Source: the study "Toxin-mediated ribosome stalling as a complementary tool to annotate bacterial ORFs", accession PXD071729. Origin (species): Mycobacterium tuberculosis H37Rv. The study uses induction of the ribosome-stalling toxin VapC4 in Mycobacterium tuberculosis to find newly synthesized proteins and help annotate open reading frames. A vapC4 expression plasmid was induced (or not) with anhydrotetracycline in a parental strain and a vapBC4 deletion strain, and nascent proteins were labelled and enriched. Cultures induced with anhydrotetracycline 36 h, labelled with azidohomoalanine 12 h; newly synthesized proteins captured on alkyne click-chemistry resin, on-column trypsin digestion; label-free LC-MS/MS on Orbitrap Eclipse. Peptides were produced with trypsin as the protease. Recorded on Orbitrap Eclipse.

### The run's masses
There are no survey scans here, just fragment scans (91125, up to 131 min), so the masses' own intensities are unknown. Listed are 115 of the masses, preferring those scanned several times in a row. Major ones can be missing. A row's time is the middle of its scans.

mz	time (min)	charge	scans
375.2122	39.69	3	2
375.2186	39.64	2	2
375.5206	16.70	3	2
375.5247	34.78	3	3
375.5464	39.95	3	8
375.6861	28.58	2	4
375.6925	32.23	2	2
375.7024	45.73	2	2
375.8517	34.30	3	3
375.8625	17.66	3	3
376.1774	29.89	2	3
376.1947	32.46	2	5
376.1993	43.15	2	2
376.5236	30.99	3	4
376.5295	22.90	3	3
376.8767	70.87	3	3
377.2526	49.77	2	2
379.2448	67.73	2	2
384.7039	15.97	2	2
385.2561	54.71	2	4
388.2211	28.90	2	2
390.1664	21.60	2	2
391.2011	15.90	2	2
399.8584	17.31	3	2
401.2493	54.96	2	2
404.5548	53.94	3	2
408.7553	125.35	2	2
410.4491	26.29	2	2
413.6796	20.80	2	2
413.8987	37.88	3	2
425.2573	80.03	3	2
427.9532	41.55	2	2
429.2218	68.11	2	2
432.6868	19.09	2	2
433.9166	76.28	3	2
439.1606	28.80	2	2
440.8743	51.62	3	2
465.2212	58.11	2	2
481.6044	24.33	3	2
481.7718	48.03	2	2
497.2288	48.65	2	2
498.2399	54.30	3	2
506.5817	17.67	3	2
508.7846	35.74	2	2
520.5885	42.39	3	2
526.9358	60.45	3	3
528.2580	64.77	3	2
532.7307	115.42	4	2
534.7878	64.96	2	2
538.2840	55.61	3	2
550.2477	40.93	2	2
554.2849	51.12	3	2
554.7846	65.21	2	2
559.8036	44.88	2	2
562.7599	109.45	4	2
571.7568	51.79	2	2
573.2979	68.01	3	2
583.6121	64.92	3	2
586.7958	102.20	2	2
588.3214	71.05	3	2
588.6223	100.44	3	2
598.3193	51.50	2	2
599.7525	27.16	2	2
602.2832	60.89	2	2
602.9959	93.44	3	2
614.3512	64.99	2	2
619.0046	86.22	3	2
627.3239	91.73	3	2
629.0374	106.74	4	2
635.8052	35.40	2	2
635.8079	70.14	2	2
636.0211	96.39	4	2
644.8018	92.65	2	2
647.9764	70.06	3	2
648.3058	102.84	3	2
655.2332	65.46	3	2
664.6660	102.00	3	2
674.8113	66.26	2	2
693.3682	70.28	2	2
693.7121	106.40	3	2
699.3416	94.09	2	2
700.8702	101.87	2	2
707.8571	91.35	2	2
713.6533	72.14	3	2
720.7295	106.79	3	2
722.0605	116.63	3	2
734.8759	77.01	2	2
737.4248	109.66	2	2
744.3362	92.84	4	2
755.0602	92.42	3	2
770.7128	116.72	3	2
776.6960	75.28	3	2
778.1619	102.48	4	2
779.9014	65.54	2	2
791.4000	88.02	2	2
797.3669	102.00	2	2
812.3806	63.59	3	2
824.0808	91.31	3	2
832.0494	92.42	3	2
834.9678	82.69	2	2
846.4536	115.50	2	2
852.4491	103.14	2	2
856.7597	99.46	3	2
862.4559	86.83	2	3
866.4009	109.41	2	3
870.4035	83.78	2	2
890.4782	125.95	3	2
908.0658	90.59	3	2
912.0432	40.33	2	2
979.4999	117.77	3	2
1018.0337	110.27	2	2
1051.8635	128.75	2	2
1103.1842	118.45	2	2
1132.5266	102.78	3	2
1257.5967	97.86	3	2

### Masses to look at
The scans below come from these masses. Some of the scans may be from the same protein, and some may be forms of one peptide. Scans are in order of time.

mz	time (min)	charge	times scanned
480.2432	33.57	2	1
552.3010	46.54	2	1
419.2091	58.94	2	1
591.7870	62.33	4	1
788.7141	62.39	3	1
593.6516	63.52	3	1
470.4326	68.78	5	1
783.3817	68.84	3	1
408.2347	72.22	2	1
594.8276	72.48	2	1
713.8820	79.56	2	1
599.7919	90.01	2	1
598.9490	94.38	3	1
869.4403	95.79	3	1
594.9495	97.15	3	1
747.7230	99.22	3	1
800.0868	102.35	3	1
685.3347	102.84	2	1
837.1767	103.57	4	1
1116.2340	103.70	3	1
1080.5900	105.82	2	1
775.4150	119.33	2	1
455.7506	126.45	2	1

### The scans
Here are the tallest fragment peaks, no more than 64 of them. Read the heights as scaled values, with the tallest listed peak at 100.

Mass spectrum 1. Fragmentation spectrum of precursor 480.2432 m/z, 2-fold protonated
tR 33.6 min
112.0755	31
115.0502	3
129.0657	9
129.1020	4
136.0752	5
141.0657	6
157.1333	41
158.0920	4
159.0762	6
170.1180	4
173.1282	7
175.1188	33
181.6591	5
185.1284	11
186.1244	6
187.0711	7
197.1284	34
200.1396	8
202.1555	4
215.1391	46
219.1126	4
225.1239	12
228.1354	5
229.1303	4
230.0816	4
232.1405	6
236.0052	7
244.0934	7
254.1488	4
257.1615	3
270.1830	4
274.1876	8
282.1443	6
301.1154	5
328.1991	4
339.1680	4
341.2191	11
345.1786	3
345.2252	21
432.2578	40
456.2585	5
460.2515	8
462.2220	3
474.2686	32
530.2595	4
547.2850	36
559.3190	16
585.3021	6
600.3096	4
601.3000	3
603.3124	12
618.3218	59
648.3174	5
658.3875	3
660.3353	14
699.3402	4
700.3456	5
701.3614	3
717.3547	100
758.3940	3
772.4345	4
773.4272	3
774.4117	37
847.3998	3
Ranking: {"EIGGEEAVR": "99%"}
From: Probable transcriptional regulatory protein (Rv1460, O53151)
Peak annotations: [(175.1188, "y(1)"), (274.1876, "y(2)"), (345.2252, "y(3)"), (474.2686, "y(4)"), (603.3124, "y(5)"), (660.3353, "y(6)"), (717.3547, "y(7)"), (158.0920, "y(1)-17"), (257.1615, "y(2)-17"), (328.1991, "y(3)-17"), (456.2585, "y(4)-18"), (585.3021, "y(5)-18"), (699.3402, "y(7)-18"), (225.1239, "b(2)-18"), (282.1443, "b(3)-18"), (339.1680, "b(4)-18"), (215.1391, "a(2)"), (228.1354, "internal-IGG"), (244.0934, "internal-GGE")]
Probable second peptide in the scan: GENVVVEGR, charge 2, m/z 479.75; its peaks: b(2) 187.0711, y(2) 232.1405, b(3) 301.1154, y(4) 460.2515, y(5) 559.3190, y(6) 658.3875, y(7) 772.4345

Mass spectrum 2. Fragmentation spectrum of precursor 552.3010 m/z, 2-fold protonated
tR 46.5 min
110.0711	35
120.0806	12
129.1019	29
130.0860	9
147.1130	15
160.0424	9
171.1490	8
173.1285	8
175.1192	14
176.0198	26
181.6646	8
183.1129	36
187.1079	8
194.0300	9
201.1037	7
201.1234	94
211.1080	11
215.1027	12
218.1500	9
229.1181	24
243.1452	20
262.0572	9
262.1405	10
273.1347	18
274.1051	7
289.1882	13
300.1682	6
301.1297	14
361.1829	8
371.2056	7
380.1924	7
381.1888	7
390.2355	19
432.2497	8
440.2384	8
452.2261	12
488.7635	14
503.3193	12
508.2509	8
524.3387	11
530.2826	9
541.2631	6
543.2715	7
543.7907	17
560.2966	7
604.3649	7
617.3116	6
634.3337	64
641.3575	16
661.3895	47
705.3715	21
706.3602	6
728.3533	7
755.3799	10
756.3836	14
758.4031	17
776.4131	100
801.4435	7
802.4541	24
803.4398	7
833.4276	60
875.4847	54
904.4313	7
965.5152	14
Ranking: {"EVVDGTLTAAK": "99%"}
From: Possible lipid carrier protein or keto acyl-CoA thiolase (Rv0914c, I6XWJ8)
Peak annotations: [(147.1130, "y(1)"), (218.1500, "y(2)"), (289.1882, "y(3)"), (390.2355, "y(4)"), (503.3193, "y(5)"), (604.3649, "y(6)"), (661.3895, "y(7)"), (776.4131, "y(8)"), (875.4847, "y(9)"), (229.1181, "b(2)"), (129.1019, "y(1)-18"), (130.0860, "y(1)-17"), (758.4031, "y(8)-18"), (211.1080, "b(2)-18"), (201.1234, "a(2)"), (543.7907, "prec-17(2+)"), (274.1051, "internal-DGT")]

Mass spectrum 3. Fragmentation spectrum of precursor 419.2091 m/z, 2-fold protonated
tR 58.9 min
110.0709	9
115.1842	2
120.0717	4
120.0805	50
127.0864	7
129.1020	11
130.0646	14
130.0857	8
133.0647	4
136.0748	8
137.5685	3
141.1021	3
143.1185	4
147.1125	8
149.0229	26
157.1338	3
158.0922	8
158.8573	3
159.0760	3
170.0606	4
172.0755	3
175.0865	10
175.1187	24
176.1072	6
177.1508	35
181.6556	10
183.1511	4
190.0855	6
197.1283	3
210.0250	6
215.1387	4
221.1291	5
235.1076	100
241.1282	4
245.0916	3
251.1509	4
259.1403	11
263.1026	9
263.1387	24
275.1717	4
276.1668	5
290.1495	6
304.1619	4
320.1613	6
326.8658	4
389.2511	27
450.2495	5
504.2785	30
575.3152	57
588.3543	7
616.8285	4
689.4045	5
Ranking: {"DFADLTR": "99%"}
From: Possible lipid carrier protein or keto acyl-CoA thiolase (Rv0914c, I6XWJ8)
Peak annotations: [(175.1187, "y(1)"), (276.1668, "y(2)"), (389.2511, "y(3)"), (504.2785, "y(4)"), (575.3152, "y(5)"), (263.1026, "b(2)"), (158.0922, "y(1)-17"), (259.1403, "y(2)-17"), (245.0916, "b(2)-18"), (235.1076, "a(2)"), (197.1283, "internal-LT-18"), (215.1387, "internal-LT"), (120.0805, "imm F")]

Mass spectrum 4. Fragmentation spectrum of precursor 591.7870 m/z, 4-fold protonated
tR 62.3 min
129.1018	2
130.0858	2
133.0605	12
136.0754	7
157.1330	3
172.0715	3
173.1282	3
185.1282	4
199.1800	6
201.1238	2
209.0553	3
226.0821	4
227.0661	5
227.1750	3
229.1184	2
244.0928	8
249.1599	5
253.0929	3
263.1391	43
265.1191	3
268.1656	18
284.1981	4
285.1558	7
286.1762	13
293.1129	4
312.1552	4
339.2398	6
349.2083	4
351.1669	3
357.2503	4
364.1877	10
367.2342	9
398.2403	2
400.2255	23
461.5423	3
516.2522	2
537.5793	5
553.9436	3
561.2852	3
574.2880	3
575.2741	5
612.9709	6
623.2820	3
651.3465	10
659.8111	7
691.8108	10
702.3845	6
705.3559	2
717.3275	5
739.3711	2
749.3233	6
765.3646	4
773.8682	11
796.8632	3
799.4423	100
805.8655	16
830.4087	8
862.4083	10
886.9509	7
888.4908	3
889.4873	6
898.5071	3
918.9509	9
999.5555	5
Ranking: {"DQNGLLILDHDEHM[+15.9949]RPDTTK": "90%"}
From: Putative acyltransferase Rv0859 (fadA, O53871)
Peak annotations: [(349.2083, "y(3)"), (561.2852, "y(5)"), (623.2820, "y(10)(2+)"), (691.8108, "y(11)(2+)"), (461.5423, "y(11)(3+)"), (749.3233, "y(12)(2+)"), (805.8655, "y(13)(2+)"), (537.5793, "y(13)(3+)"), (862.4083, "y(14)(2+)"), (575.2741, "y(14)(3+)"), (918.9509, "y(15)(2+)"), (612.9709, "y(15)(3+)"), (244.0928, "b(2)"), (129.1018, "y(1)-18"), (130.0858, "y(1)-17"), (659.8111, "y(11)-64(2+)"), (717.3275, "y(12)-64(2+)"), (773.8682, "y(13)-64(2+)"), (796.8632, "y(13)-18(2+)"), (830.4087, "y(14)-64(2+)"), (886.9509, "y(15)-64(2+)"), (226.0821, "b(2)-18"), (227.0661, "b(2)-17"), (284.1981, "internal-GLL"), (285.1558, "internal-NGL"), (398.2403, "internal-NGLL")]
Probable second peptide in the scan: LATVPGGLSAAAR, charge 2, m/z 592.34; its peaks: b(2) 185.1282, b(3) 286.1762, y(8) 702.3845, y(9) 799.4423, y(10) 898.5071, y(11) 999.5555

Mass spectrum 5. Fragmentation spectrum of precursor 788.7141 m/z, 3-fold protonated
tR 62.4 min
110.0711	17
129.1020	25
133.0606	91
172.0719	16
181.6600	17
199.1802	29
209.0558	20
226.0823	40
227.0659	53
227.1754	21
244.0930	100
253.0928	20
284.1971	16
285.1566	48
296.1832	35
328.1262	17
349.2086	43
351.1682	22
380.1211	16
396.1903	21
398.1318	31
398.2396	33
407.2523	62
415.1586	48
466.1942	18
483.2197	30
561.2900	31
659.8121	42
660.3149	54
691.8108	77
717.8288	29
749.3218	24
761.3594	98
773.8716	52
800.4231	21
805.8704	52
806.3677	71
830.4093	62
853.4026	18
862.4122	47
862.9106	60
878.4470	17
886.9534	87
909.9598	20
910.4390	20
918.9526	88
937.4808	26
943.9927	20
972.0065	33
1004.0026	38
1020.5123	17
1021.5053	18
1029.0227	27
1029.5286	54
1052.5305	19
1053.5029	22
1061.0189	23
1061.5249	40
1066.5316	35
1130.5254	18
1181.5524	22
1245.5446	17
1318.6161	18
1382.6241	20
The same neutral mass as scan 4, in a different charge state and at about the same time. Shared peaks include scan 4's b(2), y(3), y(5), y(11)(2+), y(12)(2+), y(13)(2+), y(14)(2+) and y(15)(2+).
Ranking: {"DQNGLLILDHDEHM[+15.9949]RPDTTK": "99%"}
From: Putative acyltransferase Rv0859 (fadA, O53871)
Peak annotations: [(349.2086, "y(3)"), (561.2900, "y(5)"), (1130.5254, "y(9)"), (1245.5446, "y(10)"), (1382.6241, "y(11)"), (691.8108, "y(11)(2+)"), (749.3218, "y(12)(2+)"), (805.8704, "y(13)(2+)"), (862.4122, "y(14)(2+)"), (918.9526, "y(15)(2+)"), (1004.0026, "y(17)(2+)"), (1061.0189, "y(18)(2+)"), (244.0930, "b(2)"), (415.1586, "b(4)"), (129.1020, "y(1)-18"), (800.4231, "y(7)-64"), (937.4808, "y(8)-64"), (1066.5316, "y(9)-64"), (1181.5524, "y(10)-64"), (1318.6161, "y(11)-64"), (659.8121, "y(11)-64(2+)"), (773.8716, "y(13)-64(2+)"), (830.4093, "y(14)-64(2+)"), (853.4026, "y(14)-18(2+)"), (886.9534, "y(15)-64(2+)"), (910.4390, "y(15)-17(2+)"), (972.0065, "y(17)-64(2+)"), (1029.0227, "y(18)-64(2+)"), (226.0823, "b(2)-18"), (227.0659, "b(2)-17"), (398.1318, "b(4)-17"), (284.1971, "internal-GLL"), (285.1566, "internal-NGL"), (398.2396, "internal-NGLL"), (110.0711, "imm H"), (660.3149, "y(11)-64(2+)+i"), (806.3677, "y(13)(2+)+i"), (862.9106, "y(14)(2+)+i"), (1029.5286, "y(18)-64(2+)+i"), (1061.5249, "y(18)(2+)+i")]

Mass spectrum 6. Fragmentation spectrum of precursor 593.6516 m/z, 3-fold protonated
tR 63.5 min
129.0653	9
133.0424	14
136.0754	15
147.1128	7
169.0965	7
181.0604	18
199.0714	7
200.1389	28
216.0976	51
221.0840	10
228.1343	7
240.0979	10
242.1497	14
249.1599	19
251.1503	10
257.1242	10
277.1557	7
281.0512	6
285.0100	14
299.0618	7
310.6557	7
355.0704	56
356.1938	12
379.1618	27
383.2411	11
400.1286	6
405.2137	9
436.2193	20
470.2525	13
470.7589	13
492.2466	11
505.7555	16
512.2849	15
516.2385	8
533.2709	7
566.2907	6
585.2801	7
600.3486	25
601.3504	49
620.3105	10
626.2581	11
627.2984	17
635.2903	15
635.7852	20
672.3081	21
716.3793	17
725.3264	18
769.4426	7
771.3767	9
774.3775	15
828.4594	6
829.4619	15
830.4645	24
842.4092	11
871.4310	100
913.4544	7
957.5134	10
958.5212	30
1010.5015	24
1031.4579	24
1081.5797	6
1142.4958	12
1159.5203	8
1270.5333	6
Ranking: {"IPAVSTTVPAAVSDGHTR": "90%"}
From: Probable transcriptional regulatory protein (Rv1460, O53151)
Peak annotations: [(470.2525, "y(4)"), (585.2801, "y(5)"), (672.3081, "y(6)"), (771.3767, "y(7)"), (842.4092, "y(8)"), (913.4544, "y(9)"), (1010.5015, "y(10)"), (505.7555, "y(10)(2+)"), (769.4426, "b(8)")]

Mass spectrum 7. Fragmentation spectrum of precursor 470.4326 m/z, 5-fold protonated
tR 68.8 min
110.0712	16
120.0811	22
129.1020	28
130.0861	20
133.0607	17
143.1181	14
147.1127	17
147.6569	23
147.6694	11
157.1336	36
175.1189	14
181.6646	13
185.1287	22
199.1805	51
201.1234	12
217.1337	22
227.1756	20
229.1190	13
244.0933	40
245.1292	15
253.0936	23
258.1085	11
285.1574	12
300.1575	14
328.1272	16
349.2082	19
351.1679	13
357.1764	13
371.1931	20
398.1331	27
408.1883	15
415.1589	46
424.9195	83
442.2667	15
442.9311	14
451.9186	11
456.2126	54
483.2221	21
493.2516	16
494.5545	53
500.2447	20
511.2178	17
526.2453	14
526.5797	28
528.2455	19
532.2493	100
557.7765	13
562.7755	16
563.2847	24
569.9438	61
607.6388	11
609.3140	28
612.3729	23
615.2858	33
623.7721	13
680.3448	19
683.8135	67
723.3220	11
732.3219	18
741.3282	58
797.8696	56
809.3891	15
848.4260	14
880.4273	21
Compared with scan 4, the neutral mass is about 15.99 Da lighter. The peaks in common include scan 4's b(2) and y(3). Moved by the same mass, divided by the ion's charge: scan 4's y(10)(2+) to 615.2858, y(11)(2+) to 683.8135, y(11)(3+) to 456.2126, y(12)(2+) to 741.3282, y(13)(2+) to 797.8696.
Ranking: {"DQNGLLILDHDEHMRPDTTK": "99%"}
From: Putative acyltransferase Rv0859 (fadA, O53871)
Peak annotations: [(147.1127, "y(1)"), (349.2082, "y(3)"), (848.4260, "y(7)"), (493.2516, "y(8)(2+)"), (557.7765, "y(9)(2+)"), (615.2858, "y(10)(2+)"), (683.8135, "y(11)(2+)"), (456.2126, "y(11)(3+)"), (741.3282, "y(12)(2+)"), (494.5545, "y(12)(3+)"), (797.8696, "y(13)(2+)"), (532.2493, "y(13)(3+)"), (569.9438, "y(14)(3+)"), (607.6388, "y(15)(3+)"), (244.0933, "b(2)"), (415.1589, "b(4)"), (528.2455, "b(5)"), (129.1020, "y(1)-18"), (130.0861, "y(1)-17"), (732.3219, "y(12)-18(2+)"), (398.1331, "b(4)-17"), (511.2178, "b(5)-17"), (500.2447, "a(5)"), (199.1805, "internal-LL-28"), (201.1234, "internal-LD-28"), (227.1756, "internal-LL"), (229.1190, "internal-LD"), (253.0936, "internal-DH"), (285.1574, "internal-NGL"), (110.0712, "imm H")]

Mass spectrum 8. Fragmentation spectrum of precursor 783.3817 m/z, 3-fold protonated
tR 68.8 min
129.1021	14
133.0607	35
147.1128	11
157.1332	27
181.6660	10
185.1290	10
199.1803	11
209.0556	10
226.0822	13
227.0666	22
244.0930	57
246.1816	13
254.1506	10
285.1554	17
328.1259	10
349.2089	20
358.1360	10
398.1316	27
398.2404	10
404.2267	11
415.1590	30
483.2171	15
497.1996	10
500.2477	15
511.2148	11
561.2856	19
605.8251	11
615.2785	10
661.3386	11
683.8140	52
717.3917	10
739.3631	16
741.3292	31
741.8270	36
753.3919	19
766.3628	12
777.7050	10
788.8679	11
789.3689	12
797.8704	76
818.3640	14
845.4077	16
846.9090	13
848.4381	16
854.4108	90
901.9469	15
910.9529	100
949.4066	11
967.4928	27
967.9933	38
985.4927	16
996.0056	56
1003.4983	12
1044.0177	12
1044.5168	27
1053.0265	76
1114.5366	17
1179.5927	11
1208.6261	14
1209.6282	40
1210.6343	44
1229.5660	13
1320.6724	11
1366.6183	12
The same neutral mass as scan 7, in a different charge state and at about the same time. The peaks in common include that scan's b(4), y(1), y(3), y(7), y(10)(2+), y(11)(2+), y(12)(2+) and y(13)(2+).
Ranking: {"DQNGLLILDHDEHMRPDTTK": "99%"}
From: Putative acyltransferase Rv0859 (fadA, O53871)
Peak annotations: [(147.1128, "y(1)"), (349.2089, "y(3)"), (561.2856, "y(5)"), (717.3917, "y(6)"), (848.4381, "y(7)"), (985.4927, "y(8)"), (1114.5366, "y(9)"), (1229.5660, "y(10)"), (615.2785, "y(10)(2+)"), (1366.6183, "y(11)"), (683.8140, "y(11)(2+)"), (741.3292, "y(12)(2+)"), (797.8704, "y(13)(2+)"), (854.4108, "y(14)(2+)"), (910.9529, "y(15)(2+)"), (967.4928, "y(16)(2+)"), (996.0056, "y(17)(2+)"), (1053.0265, "y(18)(2+)"), (244.0930, "b(2)"), (358.1360, "b(3)"), (415.1590, "b(4)"), (129.1021, "y(1)-18"), (788.8679, "y(13)-18(2+)"), (845.4077, "y(14)-18(2+)"), (901.9469, "y(15)-18(2+)"), (1044.0177, "y(18)-18(2+)"), (1044.5168, "y(18)-17(2+)"), (226.0822, "b(2)-18"), (227.0666, "b(2)-17"), (398.1316, "b(4)-17"), (511.2148, "b(5)-17"), (777.7050, "prec-17(3+)"), (285.1554, "internal-NGL"), (398.2404, "internal-NGLL"), (741.8270, "y(12)(2+)+i"), (789.3689, "y(13)-18(2+)+i"), (967.9933, "y(16)(2+)+i")]

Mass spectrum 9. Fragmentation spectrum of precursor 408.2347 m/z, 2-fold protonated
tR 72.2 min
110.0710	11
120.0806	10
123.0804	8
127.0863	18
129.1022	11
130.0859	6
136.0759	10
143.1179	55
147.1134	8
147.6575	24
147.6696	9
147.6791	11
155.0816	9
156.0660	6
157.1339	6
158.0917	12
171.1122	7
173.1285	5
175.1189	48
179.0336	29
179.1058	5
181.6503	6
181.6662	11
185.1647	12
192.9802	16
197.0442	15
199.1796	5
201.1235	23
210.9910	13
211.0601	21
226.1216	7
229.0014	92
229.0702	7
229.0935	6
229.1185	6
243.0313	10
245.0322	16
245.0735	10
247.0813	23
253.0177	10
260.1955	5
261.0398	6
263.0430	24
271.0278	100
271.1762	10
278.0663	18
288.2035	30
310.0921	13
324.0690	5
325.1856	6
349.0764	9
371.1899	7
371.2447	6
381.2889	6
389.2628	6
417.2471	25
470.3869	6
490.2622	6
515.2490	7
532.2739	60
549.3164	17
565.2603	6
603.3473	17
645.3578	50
Ranking: {"GLIDELR": "99%"}
From: Putative acyltransferase Rv0859 (fadA, O53871) (or a close relative)
Peak annotations: [(175.1189, "y(1)"), (288.2035, "y(2)"), (417.2471, "y(3)"), (532.2739, "y(4)"), (645.3578, "y(5)"), (171.1122, "b(2)"), (158.0917, "y(1)-17"), (271.1762, "y(2)-17"), (515.2490, "y(4)-17"), (143.1179, "a(2)")]

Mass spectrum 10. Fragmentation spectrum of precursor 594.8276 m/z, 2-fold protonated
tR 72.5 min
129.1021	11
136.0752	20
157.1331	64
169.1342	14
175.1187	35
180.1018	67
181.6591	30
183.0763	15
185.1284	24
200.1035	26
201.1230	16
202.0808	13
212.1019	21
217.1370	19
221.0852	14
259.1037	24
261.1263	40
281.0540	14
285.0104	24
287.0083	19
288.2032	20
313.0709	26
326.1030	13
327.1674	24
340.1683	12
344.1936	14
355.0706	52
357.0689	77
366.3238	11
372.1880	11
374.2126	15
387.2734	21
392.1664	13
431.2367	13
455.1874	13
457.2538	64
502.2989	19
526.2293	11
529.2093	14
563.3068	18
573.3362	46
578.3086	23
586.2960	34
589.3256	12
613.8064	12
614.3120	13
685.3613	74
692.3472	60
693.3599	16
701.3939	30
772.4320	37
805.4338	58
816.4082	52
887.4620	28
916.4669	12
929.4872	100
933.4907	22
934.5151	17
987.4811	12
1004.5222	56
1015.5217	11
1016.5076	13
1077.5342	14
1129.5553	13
Ranking: {"AIAQLNFANAR": "99%"}
From: Possible lipid carrier protein or keto acyl-CoA thiolase (Rv0914c, I6XWJ8)
Peak annotations: [(175.1187, "y(1)"), (431.2367, "y(4)"), (578.3086, "y(5)"), (692.3472, "y(6)"), (805.4338, "y(7)"), (933.4907, "y(8)"), (1004.5222, "y(9)"), (185.1284, "b(2)"), (916.4669, "y(8)-17"), (157.1331, "a(2)")]
Probable second peptide in the scan: SNGLIAPNQDAQADVLR, charge 3, m/z 594.64; its peaks: b(2) 202.0808, b(3) 259.1037, y(2) 288.2032, b(4) 372.1880, y(3) 387.2734, y(4) 502.2989, y(5) 573.3362, y(6) 701.3939, y(7) 772.4320, y(8) 887.4620, y(9) 1015.5217, y(10) 1129.5553

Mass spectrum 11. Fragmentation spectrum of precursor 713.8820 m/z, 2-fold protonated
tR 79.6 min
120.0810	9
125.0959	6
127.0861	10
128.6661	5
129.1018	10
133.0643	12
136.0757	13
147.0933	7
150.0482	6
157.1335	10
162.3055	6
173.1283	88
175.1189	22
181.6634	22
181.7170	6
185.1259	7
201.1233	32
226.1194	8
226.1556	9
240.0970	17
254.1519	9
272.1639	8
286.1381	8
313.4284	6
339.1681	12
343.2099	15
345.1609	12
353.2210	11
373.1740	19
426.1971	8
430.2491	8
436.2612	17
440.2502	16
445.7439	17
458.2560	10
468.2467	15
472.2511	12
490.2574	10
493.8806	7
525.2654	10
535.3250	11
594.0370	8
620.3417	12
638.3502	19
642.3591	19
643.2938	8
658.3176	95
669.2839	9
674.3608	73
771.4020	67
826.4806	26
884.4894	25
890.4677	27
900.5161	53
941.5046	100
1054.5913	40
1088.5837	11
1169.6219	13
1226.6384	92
Ranking: {"TVGDLGLIGEEPAR": "99%"}
From: (2Z,6E)-farnesyl diphosphate synthase (Rv1086, P9WFF5)
Peak annotations: [(175.1189, "y(1)"), (343.2099, "y(3)"), (472.2511, "y(4)"), (658.3176, "y(6)"), (771.4020, "y(7)"), (884.4894, "y(8)"), (941.5046, "y(9)"), (1054.5913, "y(10)"), (1169.6219, "y(11)"), (1226.6384, "y(12)"), (201.1233, "b(2)"), (373.1740, "b(4)"), (826.4806, "b(9)"), (468.2467, "b(5)-18"), (525.2654, "b(6)-18"), (638.3502, "b(7)-18"), (173.1283, "a(2)"), (286.1381, "internal-GDL")]

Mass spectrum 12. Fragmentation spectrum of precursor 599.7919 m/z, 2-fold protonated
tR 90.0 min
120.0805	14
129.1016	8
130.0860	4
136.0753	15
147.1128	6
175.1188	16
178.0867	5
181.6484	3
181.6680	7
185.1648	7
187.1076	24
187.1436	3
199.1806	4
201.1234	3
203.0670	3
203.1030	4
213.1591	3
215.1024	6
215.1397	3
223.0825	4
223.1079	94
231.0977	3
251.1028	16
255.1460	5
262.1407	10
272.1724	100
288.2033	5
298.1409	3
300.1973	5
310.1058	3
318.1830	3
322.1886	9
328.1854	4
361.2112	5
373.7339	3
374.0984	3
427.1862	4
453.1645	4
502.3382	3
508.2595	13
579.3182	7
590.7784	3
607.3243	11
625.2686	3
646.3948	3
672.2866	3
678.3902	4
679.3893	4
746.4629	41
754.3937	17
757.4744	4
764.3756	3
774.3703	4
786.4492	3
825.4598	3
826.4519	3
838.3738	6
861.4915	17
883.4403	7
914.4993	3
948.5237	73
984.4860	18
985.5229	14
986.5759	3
Ranking: {"DVTEFVGEFR": "99%"}
From: Conserved protein (Rv2548A, I6XEK2)
Peak annotations: [(175.1188, "y(1)"), (322.1886, "y(2)"), (508.2595, "y(4)"), (607.3243, "y(5)"), (754.3937, "y(6)"), (883.4403, "y(7)"), (984.4860, "y(8)"), (215.1024, "b(2)"), (298.1409, "b(3)-18"), (427.1862, "b(4)-18"), (187.1076, "a(2)"), (590.7784, "prec-18(2+)"), (120.0805, "imm F")]
Probable second peptide in the scan: SYSDFPTILR, charge 2, m/z 599.81; its peaks: b(2) 251.1028, y(2) 288.2033, b(4) 453.1645, y(4) 502.3382, y(6) 746.4629, y(7) 861.4915, y(8) 948.5237

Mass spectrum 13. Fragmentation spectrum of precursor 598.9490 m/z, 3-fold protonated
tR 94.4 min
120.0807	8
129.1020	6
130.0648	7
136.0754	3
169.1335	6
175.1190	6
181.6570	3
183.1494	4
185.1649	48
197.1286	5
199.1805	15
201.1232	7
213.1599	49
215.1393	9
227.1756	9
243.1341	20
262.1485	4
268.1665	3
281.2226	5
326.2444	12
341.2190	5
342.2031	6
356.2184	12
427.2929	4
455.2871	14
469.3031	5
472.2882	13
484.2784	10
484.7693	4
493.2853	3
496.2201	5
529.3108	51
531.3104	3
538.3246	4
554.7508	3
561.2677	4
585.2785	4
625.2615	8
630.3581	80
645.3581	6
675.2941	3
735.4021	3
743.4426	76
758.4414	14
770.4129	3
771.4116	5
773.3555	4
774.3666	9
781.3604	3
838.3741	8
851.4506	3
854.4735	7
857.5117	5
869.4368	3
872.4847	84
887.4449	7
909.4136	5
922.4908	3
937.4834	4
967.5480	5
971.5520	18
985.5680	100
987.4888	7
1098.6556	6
Ranking: {"SGWDDLVLAGGVESM[+15.9949]SR": "90%"}
From: Putative acyltransferase Rv0859 (fadA, O53871)
Peak annotations: [(175.1190, "y(1)"), (262.1485, "y(2)"), (496.2201, "y(4)"), (625.2615, "y(5)"), (781.3604, "y(7)"), (838.3741, "y(8)"), (909.4136, "y(9)"), (773.3555, "b(7)"), (561.2677, "y(5)-64")]
Probable second peptide in the scan: VLLELTGPLSR, charge 2, m/z 599.36; its peaks: b(2) 213.1599, b(3) 326.2444, b(4) 455.2871, y(4) 472.2882, y(5) 529.3108, y(6) 630.3581, y(7) 743.4426, y(8) 872.4847, y(9) 985.5680, y(10) 1098.6556

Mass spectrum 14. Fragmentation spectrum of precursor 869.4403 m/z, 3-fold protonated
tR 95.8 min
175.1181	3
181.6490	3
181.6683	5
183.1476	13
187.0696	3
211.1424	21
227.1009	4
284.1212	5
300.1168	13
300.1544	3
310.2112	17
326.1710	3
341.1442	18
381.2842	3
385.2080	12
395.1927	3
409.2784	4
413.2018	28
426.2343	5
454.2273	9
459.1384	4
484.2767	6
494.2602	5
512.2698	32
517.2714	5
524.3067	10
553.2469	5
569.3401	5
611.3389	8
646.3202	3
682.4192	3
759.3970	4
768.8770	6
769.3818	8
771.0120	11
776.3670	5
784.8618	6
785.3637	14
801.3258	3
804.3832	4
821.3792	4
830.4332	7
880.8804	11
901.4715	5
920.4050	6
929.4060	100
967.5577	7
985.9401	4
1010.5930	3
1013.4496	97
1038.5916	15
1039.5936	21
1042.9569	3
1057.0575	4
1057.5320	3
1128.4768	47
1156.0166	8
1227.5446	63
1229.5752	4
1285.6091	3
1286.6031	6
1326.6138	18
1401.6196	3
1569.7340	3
Ranking: {"RIDAILADVAPADGPDDAALEAAAER": "90%"}
From: Probable transcriptional regulatory protein (Rv1460, O53151)
Peak annotations: [(175.1181, "y(1)"), (517.2714, "y(5)"), (646.3202, "y(6)"), (759.3970, "y(7)"), (830.4332, "y(8)"), (901.4715, "y(9)"), (1285.6091, "y(13)"), (784.8618, "y(16)(2+)"), (569.3401, "b(5)"), (682.4192, "b(6)"), (967.5577, "b(9)"), (484.2767, "b(9)(2+)"), (1038.5916, "b(10)"), (426.2343, "b(8)-17(2+)"), (1010.5930, "a(10)")]
Probable second peptide in the scan: SDPLVVDPYAEAFC[+57.0215]R, charge 2, m/z 869.91; its peaks: b(3) 300.1168, b(4) 413.2018, b(5) 512.2698, b(6) 611.3389, y(8) 1013.4496, y(9) 1128.4768, y(10) 1227.5446, y(11) 1326.6138

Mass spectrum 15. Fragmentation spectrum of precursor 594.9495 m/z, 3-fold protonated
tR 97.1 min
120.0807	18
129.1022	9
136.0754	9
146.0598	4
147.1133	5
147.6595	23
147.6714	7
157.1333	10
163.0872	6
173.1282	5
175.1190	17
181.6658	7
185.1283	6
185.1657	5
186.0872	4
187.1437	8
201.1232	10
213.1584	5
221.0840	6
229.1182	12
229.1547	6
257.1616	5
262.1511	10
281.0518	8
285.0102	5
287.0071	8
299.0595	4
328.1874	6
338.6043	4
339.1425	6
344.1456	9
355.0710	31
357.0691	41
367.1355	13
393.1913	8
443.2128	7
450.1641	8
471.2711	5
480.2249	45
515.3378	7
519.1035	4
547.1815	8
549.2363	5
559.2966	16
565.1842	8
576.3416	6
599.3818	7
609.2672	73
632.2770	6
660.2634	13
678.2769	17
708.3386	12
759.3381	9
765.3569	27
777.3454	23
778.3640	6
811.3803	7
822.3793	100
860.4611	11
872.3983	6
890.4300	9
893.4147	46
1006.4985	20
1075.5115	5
Ranking: {"SGW[+3.9949]DDLVLAGGVESMSR": "85%"}
From: Putative acyltransferase Rv0859 (fadA, O53871)
Peak annotations: [(175.1190, "y(1)"), (262.1511, "y(2)"), (393.1913, "y(3)"), (480.2249, "y(4)"), (609.2672, "y(5)"), (708.3386, "y(6)"), (765.3569, "y(7)"), (822.3793, "y(8)"), (893.4147, "y(9)"), (1006.4985, "y(10)"), (450.1641, "b(4)"), (565.1842, "b(5)"), (678.2769, "b(6)"), (777.3454, "b(7)"), (890.4300, "b(8)"), (1075.5115, "b(11)"), (811.3803, "y(15)-17(2+)"), (547.1815, "b(5)-18"), (660.2634, "b(6)-18"), (759.3381, "b(7)-18"), (157.1333, "internal-LA-28"), (185.1283, "internal-LA"), (185.1657, "internal-LV-28"), (186.0872, "internal-AGG"), (201.1232, "internal-DL-28"), (213.1584, "internal-LV"), (229.1182, "internal-DL"), (328.1874, "internal-DLV"), (344.1456, "internal-DDL"), (443.2128, "internal-DDLV")]

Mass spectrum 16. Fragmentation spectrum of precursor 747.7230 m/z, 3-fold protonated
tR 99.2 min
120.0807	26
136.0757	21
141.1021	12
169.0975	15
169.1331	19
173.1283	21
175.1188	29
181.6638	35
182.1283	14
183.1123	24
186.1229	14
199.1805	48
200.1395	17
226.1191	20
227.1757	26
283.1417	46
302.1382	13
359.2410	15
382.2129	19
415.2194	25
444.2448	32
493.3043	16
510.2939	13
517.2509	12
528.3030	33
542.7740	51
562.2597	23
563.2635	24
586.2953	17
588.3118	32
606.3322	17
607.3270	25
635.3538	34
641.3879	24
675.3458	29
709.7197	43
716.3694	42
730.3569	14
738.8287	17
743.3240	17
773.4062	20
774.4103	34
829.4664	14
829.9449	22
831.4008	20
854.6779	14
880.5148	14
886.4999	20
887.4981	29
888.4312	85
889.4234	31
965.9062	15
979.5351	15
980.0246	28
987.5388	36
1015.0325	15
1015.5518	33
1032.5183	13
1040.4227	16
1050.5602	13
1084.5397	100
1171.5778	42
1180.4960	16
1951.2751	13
Ranking: {"LISDVILGC[+57.0215]VSPVGDQGGDIAR": "99%"}
From: Putative acyltransferase Rv0859 (fadA, O53871)
Peak annotations: [(175.1188, "y(1)"), (359.2410, "y(3)"), (588.3118, "y(6)"), (716.3694, "y(7)"), (831.4008, "y(8)"), (1084.5397, "y(11)"), (542.7740, "y(11)(2+)"), (1171.5778, "y(12)"), (586.2953, "y(12)(2+)"), (227.1757, "b(2)"), (528.3030, "b(5)"), (641.3879, "b(6)"), (510.2939, "b(5)-18"), (199.1805, "a(2)"), (302.1382, "internal-SDV"), (415.2194, "internal-ISDV")]

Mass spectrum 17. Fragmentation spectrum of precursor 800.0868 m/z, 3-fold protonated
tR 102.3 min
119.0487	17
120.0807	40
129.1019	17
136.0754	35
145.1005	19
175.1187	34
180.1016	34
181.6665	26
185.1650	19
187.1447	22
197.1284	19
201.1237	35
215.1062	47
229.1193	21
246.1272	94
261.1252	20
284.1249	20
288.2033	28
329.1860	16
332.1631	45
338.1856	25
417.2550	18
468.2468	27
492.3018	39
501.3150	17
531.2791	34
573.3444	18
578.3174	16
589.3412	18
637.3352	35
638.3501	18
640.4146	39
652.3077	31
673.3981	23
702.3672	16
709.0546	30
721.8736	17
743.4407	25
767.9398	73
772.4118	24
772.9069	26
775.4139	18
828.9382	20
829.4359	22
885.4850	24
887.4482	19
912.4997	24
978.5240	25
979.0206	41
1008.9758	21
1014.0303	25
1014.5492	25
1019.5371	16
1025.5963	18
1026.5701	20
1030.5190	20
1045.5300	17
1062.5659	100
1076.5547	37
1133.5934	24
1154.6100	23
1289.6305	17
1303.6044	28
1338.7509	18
Ranking: unassigned

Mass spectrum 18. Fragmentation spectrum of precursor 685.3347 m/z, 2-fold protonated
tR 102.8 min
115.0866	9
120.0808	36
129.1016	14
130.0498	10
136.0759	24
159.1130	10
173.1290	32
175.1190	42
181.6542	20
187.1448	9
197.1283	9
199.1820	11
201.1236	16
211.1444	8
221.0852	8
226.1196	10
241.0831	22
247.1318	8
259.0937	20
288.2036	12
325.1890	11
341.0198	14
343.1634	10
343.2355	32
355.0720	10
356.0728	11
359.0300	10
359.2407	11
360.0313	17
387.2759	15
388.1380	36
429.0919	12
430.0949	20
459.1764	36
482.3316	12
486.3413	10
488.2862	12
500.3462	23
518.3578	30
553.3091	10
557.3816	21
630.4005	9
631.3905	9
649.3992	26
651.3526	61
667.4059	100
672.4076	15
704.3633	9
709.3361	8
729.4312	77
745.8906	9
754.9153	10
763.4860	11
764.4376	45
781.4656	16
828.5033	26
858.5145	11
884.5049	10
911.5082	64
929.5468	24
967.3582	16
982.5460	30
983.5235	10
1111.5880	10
Ranking: {"[+42.0106]-SEEAFIYEAIR": "99%"}
From: Putative acyltransferase Rv0859 (fadA, O53871)
Peak annotations: [(175.1190, "y(1)"), (288.2036, "y(2)"), (359.2407, "y(3)"), (488.2862, "y(4)"), (651.3526, "y(5)"), (764.4376, "y(6)"), (911.5082, "y(7)"), (982.5460, "y(8)"), (1111.5880, "y(9)"), (130.0498, "b(1)"), (259.0937, "b(2)"), (388.1380, "b(3)"), (459.1764, "b(4)"), (241.0831, "b(2)-18"), (120.0808, "imm F"), (136.0759, "imm Y")]

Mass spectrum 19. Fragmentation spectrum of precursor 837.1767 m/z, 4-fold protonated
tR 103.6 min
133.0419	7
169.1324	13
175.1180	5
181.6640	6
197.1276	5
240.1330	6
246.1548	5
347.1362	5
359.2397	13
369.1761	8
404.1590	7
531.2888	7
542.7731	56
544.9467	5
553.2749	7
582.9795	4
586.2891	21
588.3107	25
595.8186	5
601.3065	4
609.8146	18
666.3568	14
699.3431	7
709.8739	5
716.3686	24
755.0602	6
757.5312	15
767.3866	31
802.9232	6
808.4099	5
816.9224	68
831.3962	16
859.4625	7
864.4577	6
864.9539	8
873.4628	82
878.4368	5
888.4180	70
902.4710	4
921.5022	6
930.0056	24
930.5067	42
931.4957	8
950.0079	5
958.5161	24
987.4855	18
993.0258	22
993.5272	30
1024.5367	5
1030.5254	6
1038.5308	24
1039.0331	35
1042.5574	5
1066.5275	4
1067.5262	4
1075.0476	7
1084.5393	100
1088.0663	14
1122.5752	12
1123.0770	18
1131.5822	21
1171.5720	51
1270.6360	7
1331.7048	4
Relative to scan 16, the neutral mass is about 1104.53 Da heavier. The peaks in common include scan 16's y(3), y(6), y(7), y(8), y(11), y(11)(2+), y(12) and y(12)(2+). Shifted by that mass: scan 16's b(2) to 1331.7048 (b(11) here).
Ranking: {"KRHPDLDENLISDVILGC[+57.0215]VSPVGDQGGDIAR": "99%"}
From: Putative acyltransferase Rv0859 (fadA, O53871)
Peak annotations: [(175.1180, "y(1)"), (246.1548, "y(2)"), (359.2397, "y(3)"), (531.2888, "y(5)"), (588.3107, "y(6)"), (716.3686, "y(7)"), (831.3962, "y(8)"), (888.4180, "y(9)"), (987.4855, "y(10)"), (1084.5393, "y(11)"), (542.7731, "y(11)(2+)"), (1171.5720, "y(12)"), (586.2891, "y(12)(2+)"), (1270.6360, "y(13)"), (553.2749, "b(9)(2+)"), (609.8146, "b(10)(2+)"), (1331.7048, "b(11)"), (666.3568, "b(11)(2+)"), (709.8739, "b(12)(2+)"), (767.3866, "b(13)(2+)"), (816.9224, "b(14)(2+)"), (544.9467, "b(14)(3+)"), (873.4628, "b(15)(2+)"), (930.0056, "b(16)(2+)"), (958.5161, "b(17)(2+)"), (1038.5308, "b(18)(2+)"), (1088.0663, "b(19)(2+)"), (1131.5822, "b(20)(2+)"), (699.3431, "y(7)-17"), (1066.5275, "y(11)-18"), (601.3065, "b(10)-17(2+)"), (808.4099, "b(14)-17(2+)"), (864.4577, "b(15)-18(2+)"), (864.9539, "b(15)-17(2+)"), (950.0079, "b(17)-17(2+)"), (1122.5752, "b(20)-18(2+)"), (1123.0770, "b(20)-17(2+)"), (169.1324, "internal-PV-28"), (197.1276, "internal-PV"), (347.1362, "internal-C[+57.0215]VS"), (369.1761, "internal-PVGD"), (404.1590, "internal-GC[+57.0215]VS"), (133.0419, "imm C(cam)"), (930.5067, "b(16)(2+)+i"), (1039.0331, "b(18)(2+)+i"), (1067.5262, "y(11)-18+i")]

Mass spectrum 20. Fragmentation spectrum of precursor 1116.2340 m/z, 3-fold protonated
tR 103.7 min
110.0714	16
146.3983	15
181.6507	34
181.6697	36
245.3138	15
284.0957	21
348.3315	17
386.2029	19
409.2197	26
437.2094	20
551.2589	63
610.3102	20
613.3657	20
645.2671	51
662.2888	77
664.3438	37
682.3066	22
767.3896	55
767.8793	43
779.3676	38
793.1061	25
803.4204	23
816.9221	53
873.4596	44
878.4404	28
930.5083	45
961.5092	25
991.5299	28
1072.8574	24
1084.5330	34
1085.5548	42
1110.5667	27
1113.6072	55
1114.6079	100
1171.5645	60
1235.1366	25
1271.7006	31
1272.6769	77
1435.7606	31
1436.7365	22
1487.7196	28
Ranking: {"KRHPDLDENLISDVILGC[+57.0215]VSPVGDQGGDIAR isolated at M+1": "60%"}
From: Putative acyltransferase Rv0859 (fadA, O53871), if the peptide is right
Peak annotations: [(1084.5330, "y(11)"), (1171.5645, "y(12)"), (1487.7196, "y(15)"), (767.3896, "b(13)(2+)"), (816.9221, "b(14)(2+)"), (873.4596, "b(15)(2+)"), (1436.7365, "b(27)(2+)"), (110.0714, "imm H")]

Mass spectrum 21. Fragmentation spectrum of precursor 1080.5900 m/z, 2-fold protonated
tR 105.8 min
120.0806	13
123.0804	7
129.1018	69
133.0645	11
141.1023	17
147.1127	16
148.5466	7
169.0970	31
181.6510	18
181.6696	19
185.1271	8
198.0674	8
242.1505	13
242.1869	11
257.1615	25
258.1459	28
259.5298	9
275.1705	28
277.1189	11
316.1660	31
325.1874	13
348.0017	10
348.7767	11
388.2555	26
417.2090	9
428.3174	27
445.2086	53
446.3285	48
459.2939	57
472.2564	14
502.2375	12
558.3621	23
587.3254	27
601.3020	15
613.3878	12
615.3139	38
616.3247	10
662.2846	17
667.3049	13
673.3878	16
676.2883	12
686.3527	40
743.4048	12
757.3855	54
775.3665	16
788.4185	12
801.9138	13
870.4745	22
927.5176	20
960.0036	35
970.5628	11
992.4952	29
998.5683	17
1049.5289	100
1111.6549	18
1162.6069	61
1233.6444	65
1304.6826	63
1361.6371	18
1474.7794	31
Ranking: {"LKPAFEGLAALGGFDDVALQK": "99%"}
From: Putative acyltransferase Rv0859 (fadA, O53871)
Peak annotations: [(147.1127, "y(1)"), (275.1705, "y(2)"), (388.2555, "y(3)"), (459.2939, "y(4)"), (558.3621, "y(5)"), (673.3878, "y(6)"), (788.4185, "y(7)"), (992.4952, "y(9)"), (1049.5289, "y(10)"), (1162.6069, "y(11)"), (1233.6444, "y(12)"), (1304.6826, "y(13)"), (1474.7794, "y(15)"), (960.0036, "y(19)(2+)"), (242.1869, "b(2)"), (743.4048, "b(7)"), (927.5176, "b(9)"), (998.5683, "b(10)"), (1111.6549, "b(11)"), (801.9138, "b(16)(2+)"), (129.1018, "y(1)-18"), (257.1615, "y(2)-18"), (258.1459, "y(2)-17"), (141.1023, "internal-PA-28"), (169.0970, "internal-PA"), (185.1271, "internal-LA"), (242.1505, "internal-LQ"), (277.1189, "internal-FE"), (316.1660, "internal-PAF"), (445.2086, "internal-PAFE"), (615.3139, "internal-PAFEGL"), (120.0806, "imm F")]

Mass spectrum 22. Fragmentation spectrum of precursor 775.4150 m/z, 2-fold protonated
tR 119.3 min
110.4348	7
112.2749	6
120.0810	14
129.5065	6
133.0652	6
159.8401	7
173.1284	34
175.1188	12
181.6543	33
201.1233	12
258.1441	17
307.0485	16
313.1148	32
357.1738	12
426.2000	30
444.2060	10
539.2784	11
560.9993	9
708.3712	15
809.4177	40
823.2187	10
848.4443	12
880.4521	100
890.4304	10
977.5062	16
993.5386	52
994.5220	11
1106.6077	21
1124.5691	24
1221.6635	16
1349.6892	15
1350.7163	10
Ranking: {"SIGADLIATIEGFSR": "99%"}
From: Putative acyltransferase Rv0859 (fadA, O53871)
Peak annotations: [(175.1188, "y(1)"), (708.3712, "y(6)"), (809.4177, "y(7)"), (880.4521, "y(8)"), (993.5386, "y(9)"), (1106.6077, "y(10)"), (1221.6635, "y(11)"), (1349.6892, "y(13)"), (201.1233, "b(2)"), (258.1441, "b(3)"), (444.2060, "b(5)"), (426.2000, "b(5)-18"), (539.2784, "b(6)-18"), (173.1284, "a(2)"), (357.1738, "internal-IGAD"), (120.0810, "imm F")]

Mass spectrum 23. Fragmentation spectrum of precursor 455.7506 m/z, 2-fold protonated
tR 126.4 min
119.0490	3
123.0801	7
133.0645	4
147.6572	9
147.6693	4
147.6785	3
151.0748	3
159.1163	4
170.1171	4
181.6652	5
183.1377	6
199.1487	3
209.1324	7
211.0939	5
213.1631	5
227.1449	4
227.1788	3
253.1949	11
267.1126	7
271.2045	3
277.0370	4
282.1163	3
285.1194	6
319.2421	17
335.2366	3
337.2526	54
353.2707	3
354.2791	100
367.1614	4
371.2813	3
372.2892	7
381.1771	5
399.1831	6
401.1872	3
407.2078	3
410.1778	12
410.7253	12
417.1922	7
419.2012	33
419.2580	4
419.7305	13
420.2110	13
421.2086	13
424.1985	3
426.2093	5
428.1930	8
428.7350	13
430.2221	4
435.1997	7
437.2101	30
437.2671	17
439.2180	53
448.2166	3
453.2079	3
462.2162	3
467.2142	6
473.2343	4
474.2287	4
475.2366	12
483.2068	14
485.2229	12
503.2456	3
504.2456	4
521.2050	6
Ranking: none found

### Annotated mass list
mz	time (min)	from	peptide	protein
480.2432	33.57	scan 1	EIGGEEAVR	Probable transcriptional regulatory protein (O53151)
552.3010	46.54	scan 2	EVVDGTLTAAK	Possible lipid carrier protein or keto acyl-CoA thiolase (I6XWJ8)
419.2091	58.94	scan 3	DFADLTR	Possible lipid carrier protein or keto acyl-CoA thiolase (I6XWJ8)
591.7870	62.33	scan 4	DQNGLLILDHDEHM[+15.9949]RPDTTK	fadA
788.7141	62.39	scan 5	DQNGLLILDHDEHM[+15.9949]RPDTTK	fadA
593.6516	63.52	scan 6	IPAVSTTVPAAVSDGHTR	Probable transcriptional regulatory protein (O53151)
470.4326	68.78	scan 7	DQNGLLILDHDEHMRPDTTK	fadA
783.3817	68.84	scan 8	DQNGLLILDHDEHMRPDTTK	fadA
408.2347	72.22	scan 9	GLIDELR	fadA (or a close relative)
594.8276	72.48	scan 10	AIAQLNFANAR	Possible lipid carrier protein or keto acyl-CoA thiolase (I6XWJ8)
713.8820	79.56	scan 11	TVGDLGLIGEEPAR	Rv1086
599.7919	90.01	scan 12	DVTEFVGEFR	Conserved protein (I6XEK2)
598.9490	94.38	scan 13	SGWDDLVLAGGVESM[+15.9949]SR	fadA
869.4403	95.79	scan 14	RIDAILADVAPADGPDDAALEAAAER	Probable transcriptional regulatory protein (O53151)
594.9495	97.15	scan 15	SGW[+3.9949]DDLVLAGGVESMSR	fadA
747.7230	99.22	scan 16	LISDVILGC[+57.0215]VSPVGDQGGDIAR	fadA
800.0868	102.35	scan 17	no label	-
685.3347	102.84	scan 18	[+42.0106]-SEEAFIYEAIR	fadA
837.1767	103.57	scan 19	KRHPDLDENLISDVILGC[+57.0215]VSPVGDQGGDIAR	fadA
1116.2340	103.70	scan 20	KRHPDLDENLISDVILGC[+57.0215]VSPVGDQGGDIAR isolated at M+1 (uncertain)	fadA, if the peptide is right
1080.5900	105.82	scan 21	LKPAFEGLAALGGFDDVALQK	fadA
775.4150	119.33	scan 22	SIGADLIATIEGFSR	fadA
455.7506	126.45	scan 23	no label	-

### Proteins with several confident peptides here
- Scans 1, 6 and 14: 3 peptides of Probable transcriptional regulatory protein (Rv1460, O53151). These scans cover residues 27-44, 133-141 and 147-172 of its 268 residues.
- Scans 2, 3 and 10: 3 peptides of Possible lipid carrier protein or keto acyl-CoA thiolase (Rv0914c, I6XWJ8). These scans cover residues 25-42 and 176-186 of its 412 residues.
- Scans 4, 5, 7, 8, 9, 13, 15, 16, 18, 19, 21 and 22: 8 peptides of Putative acyltransferase Rv0859 (fadA, O53871). These scans cover residues 2-12, 34-71, 108-124, 150-164, 196-215 and 221-241 of its 403 residues. 1 of the peptides could also come from a close relative. Scan 20 may belong here too.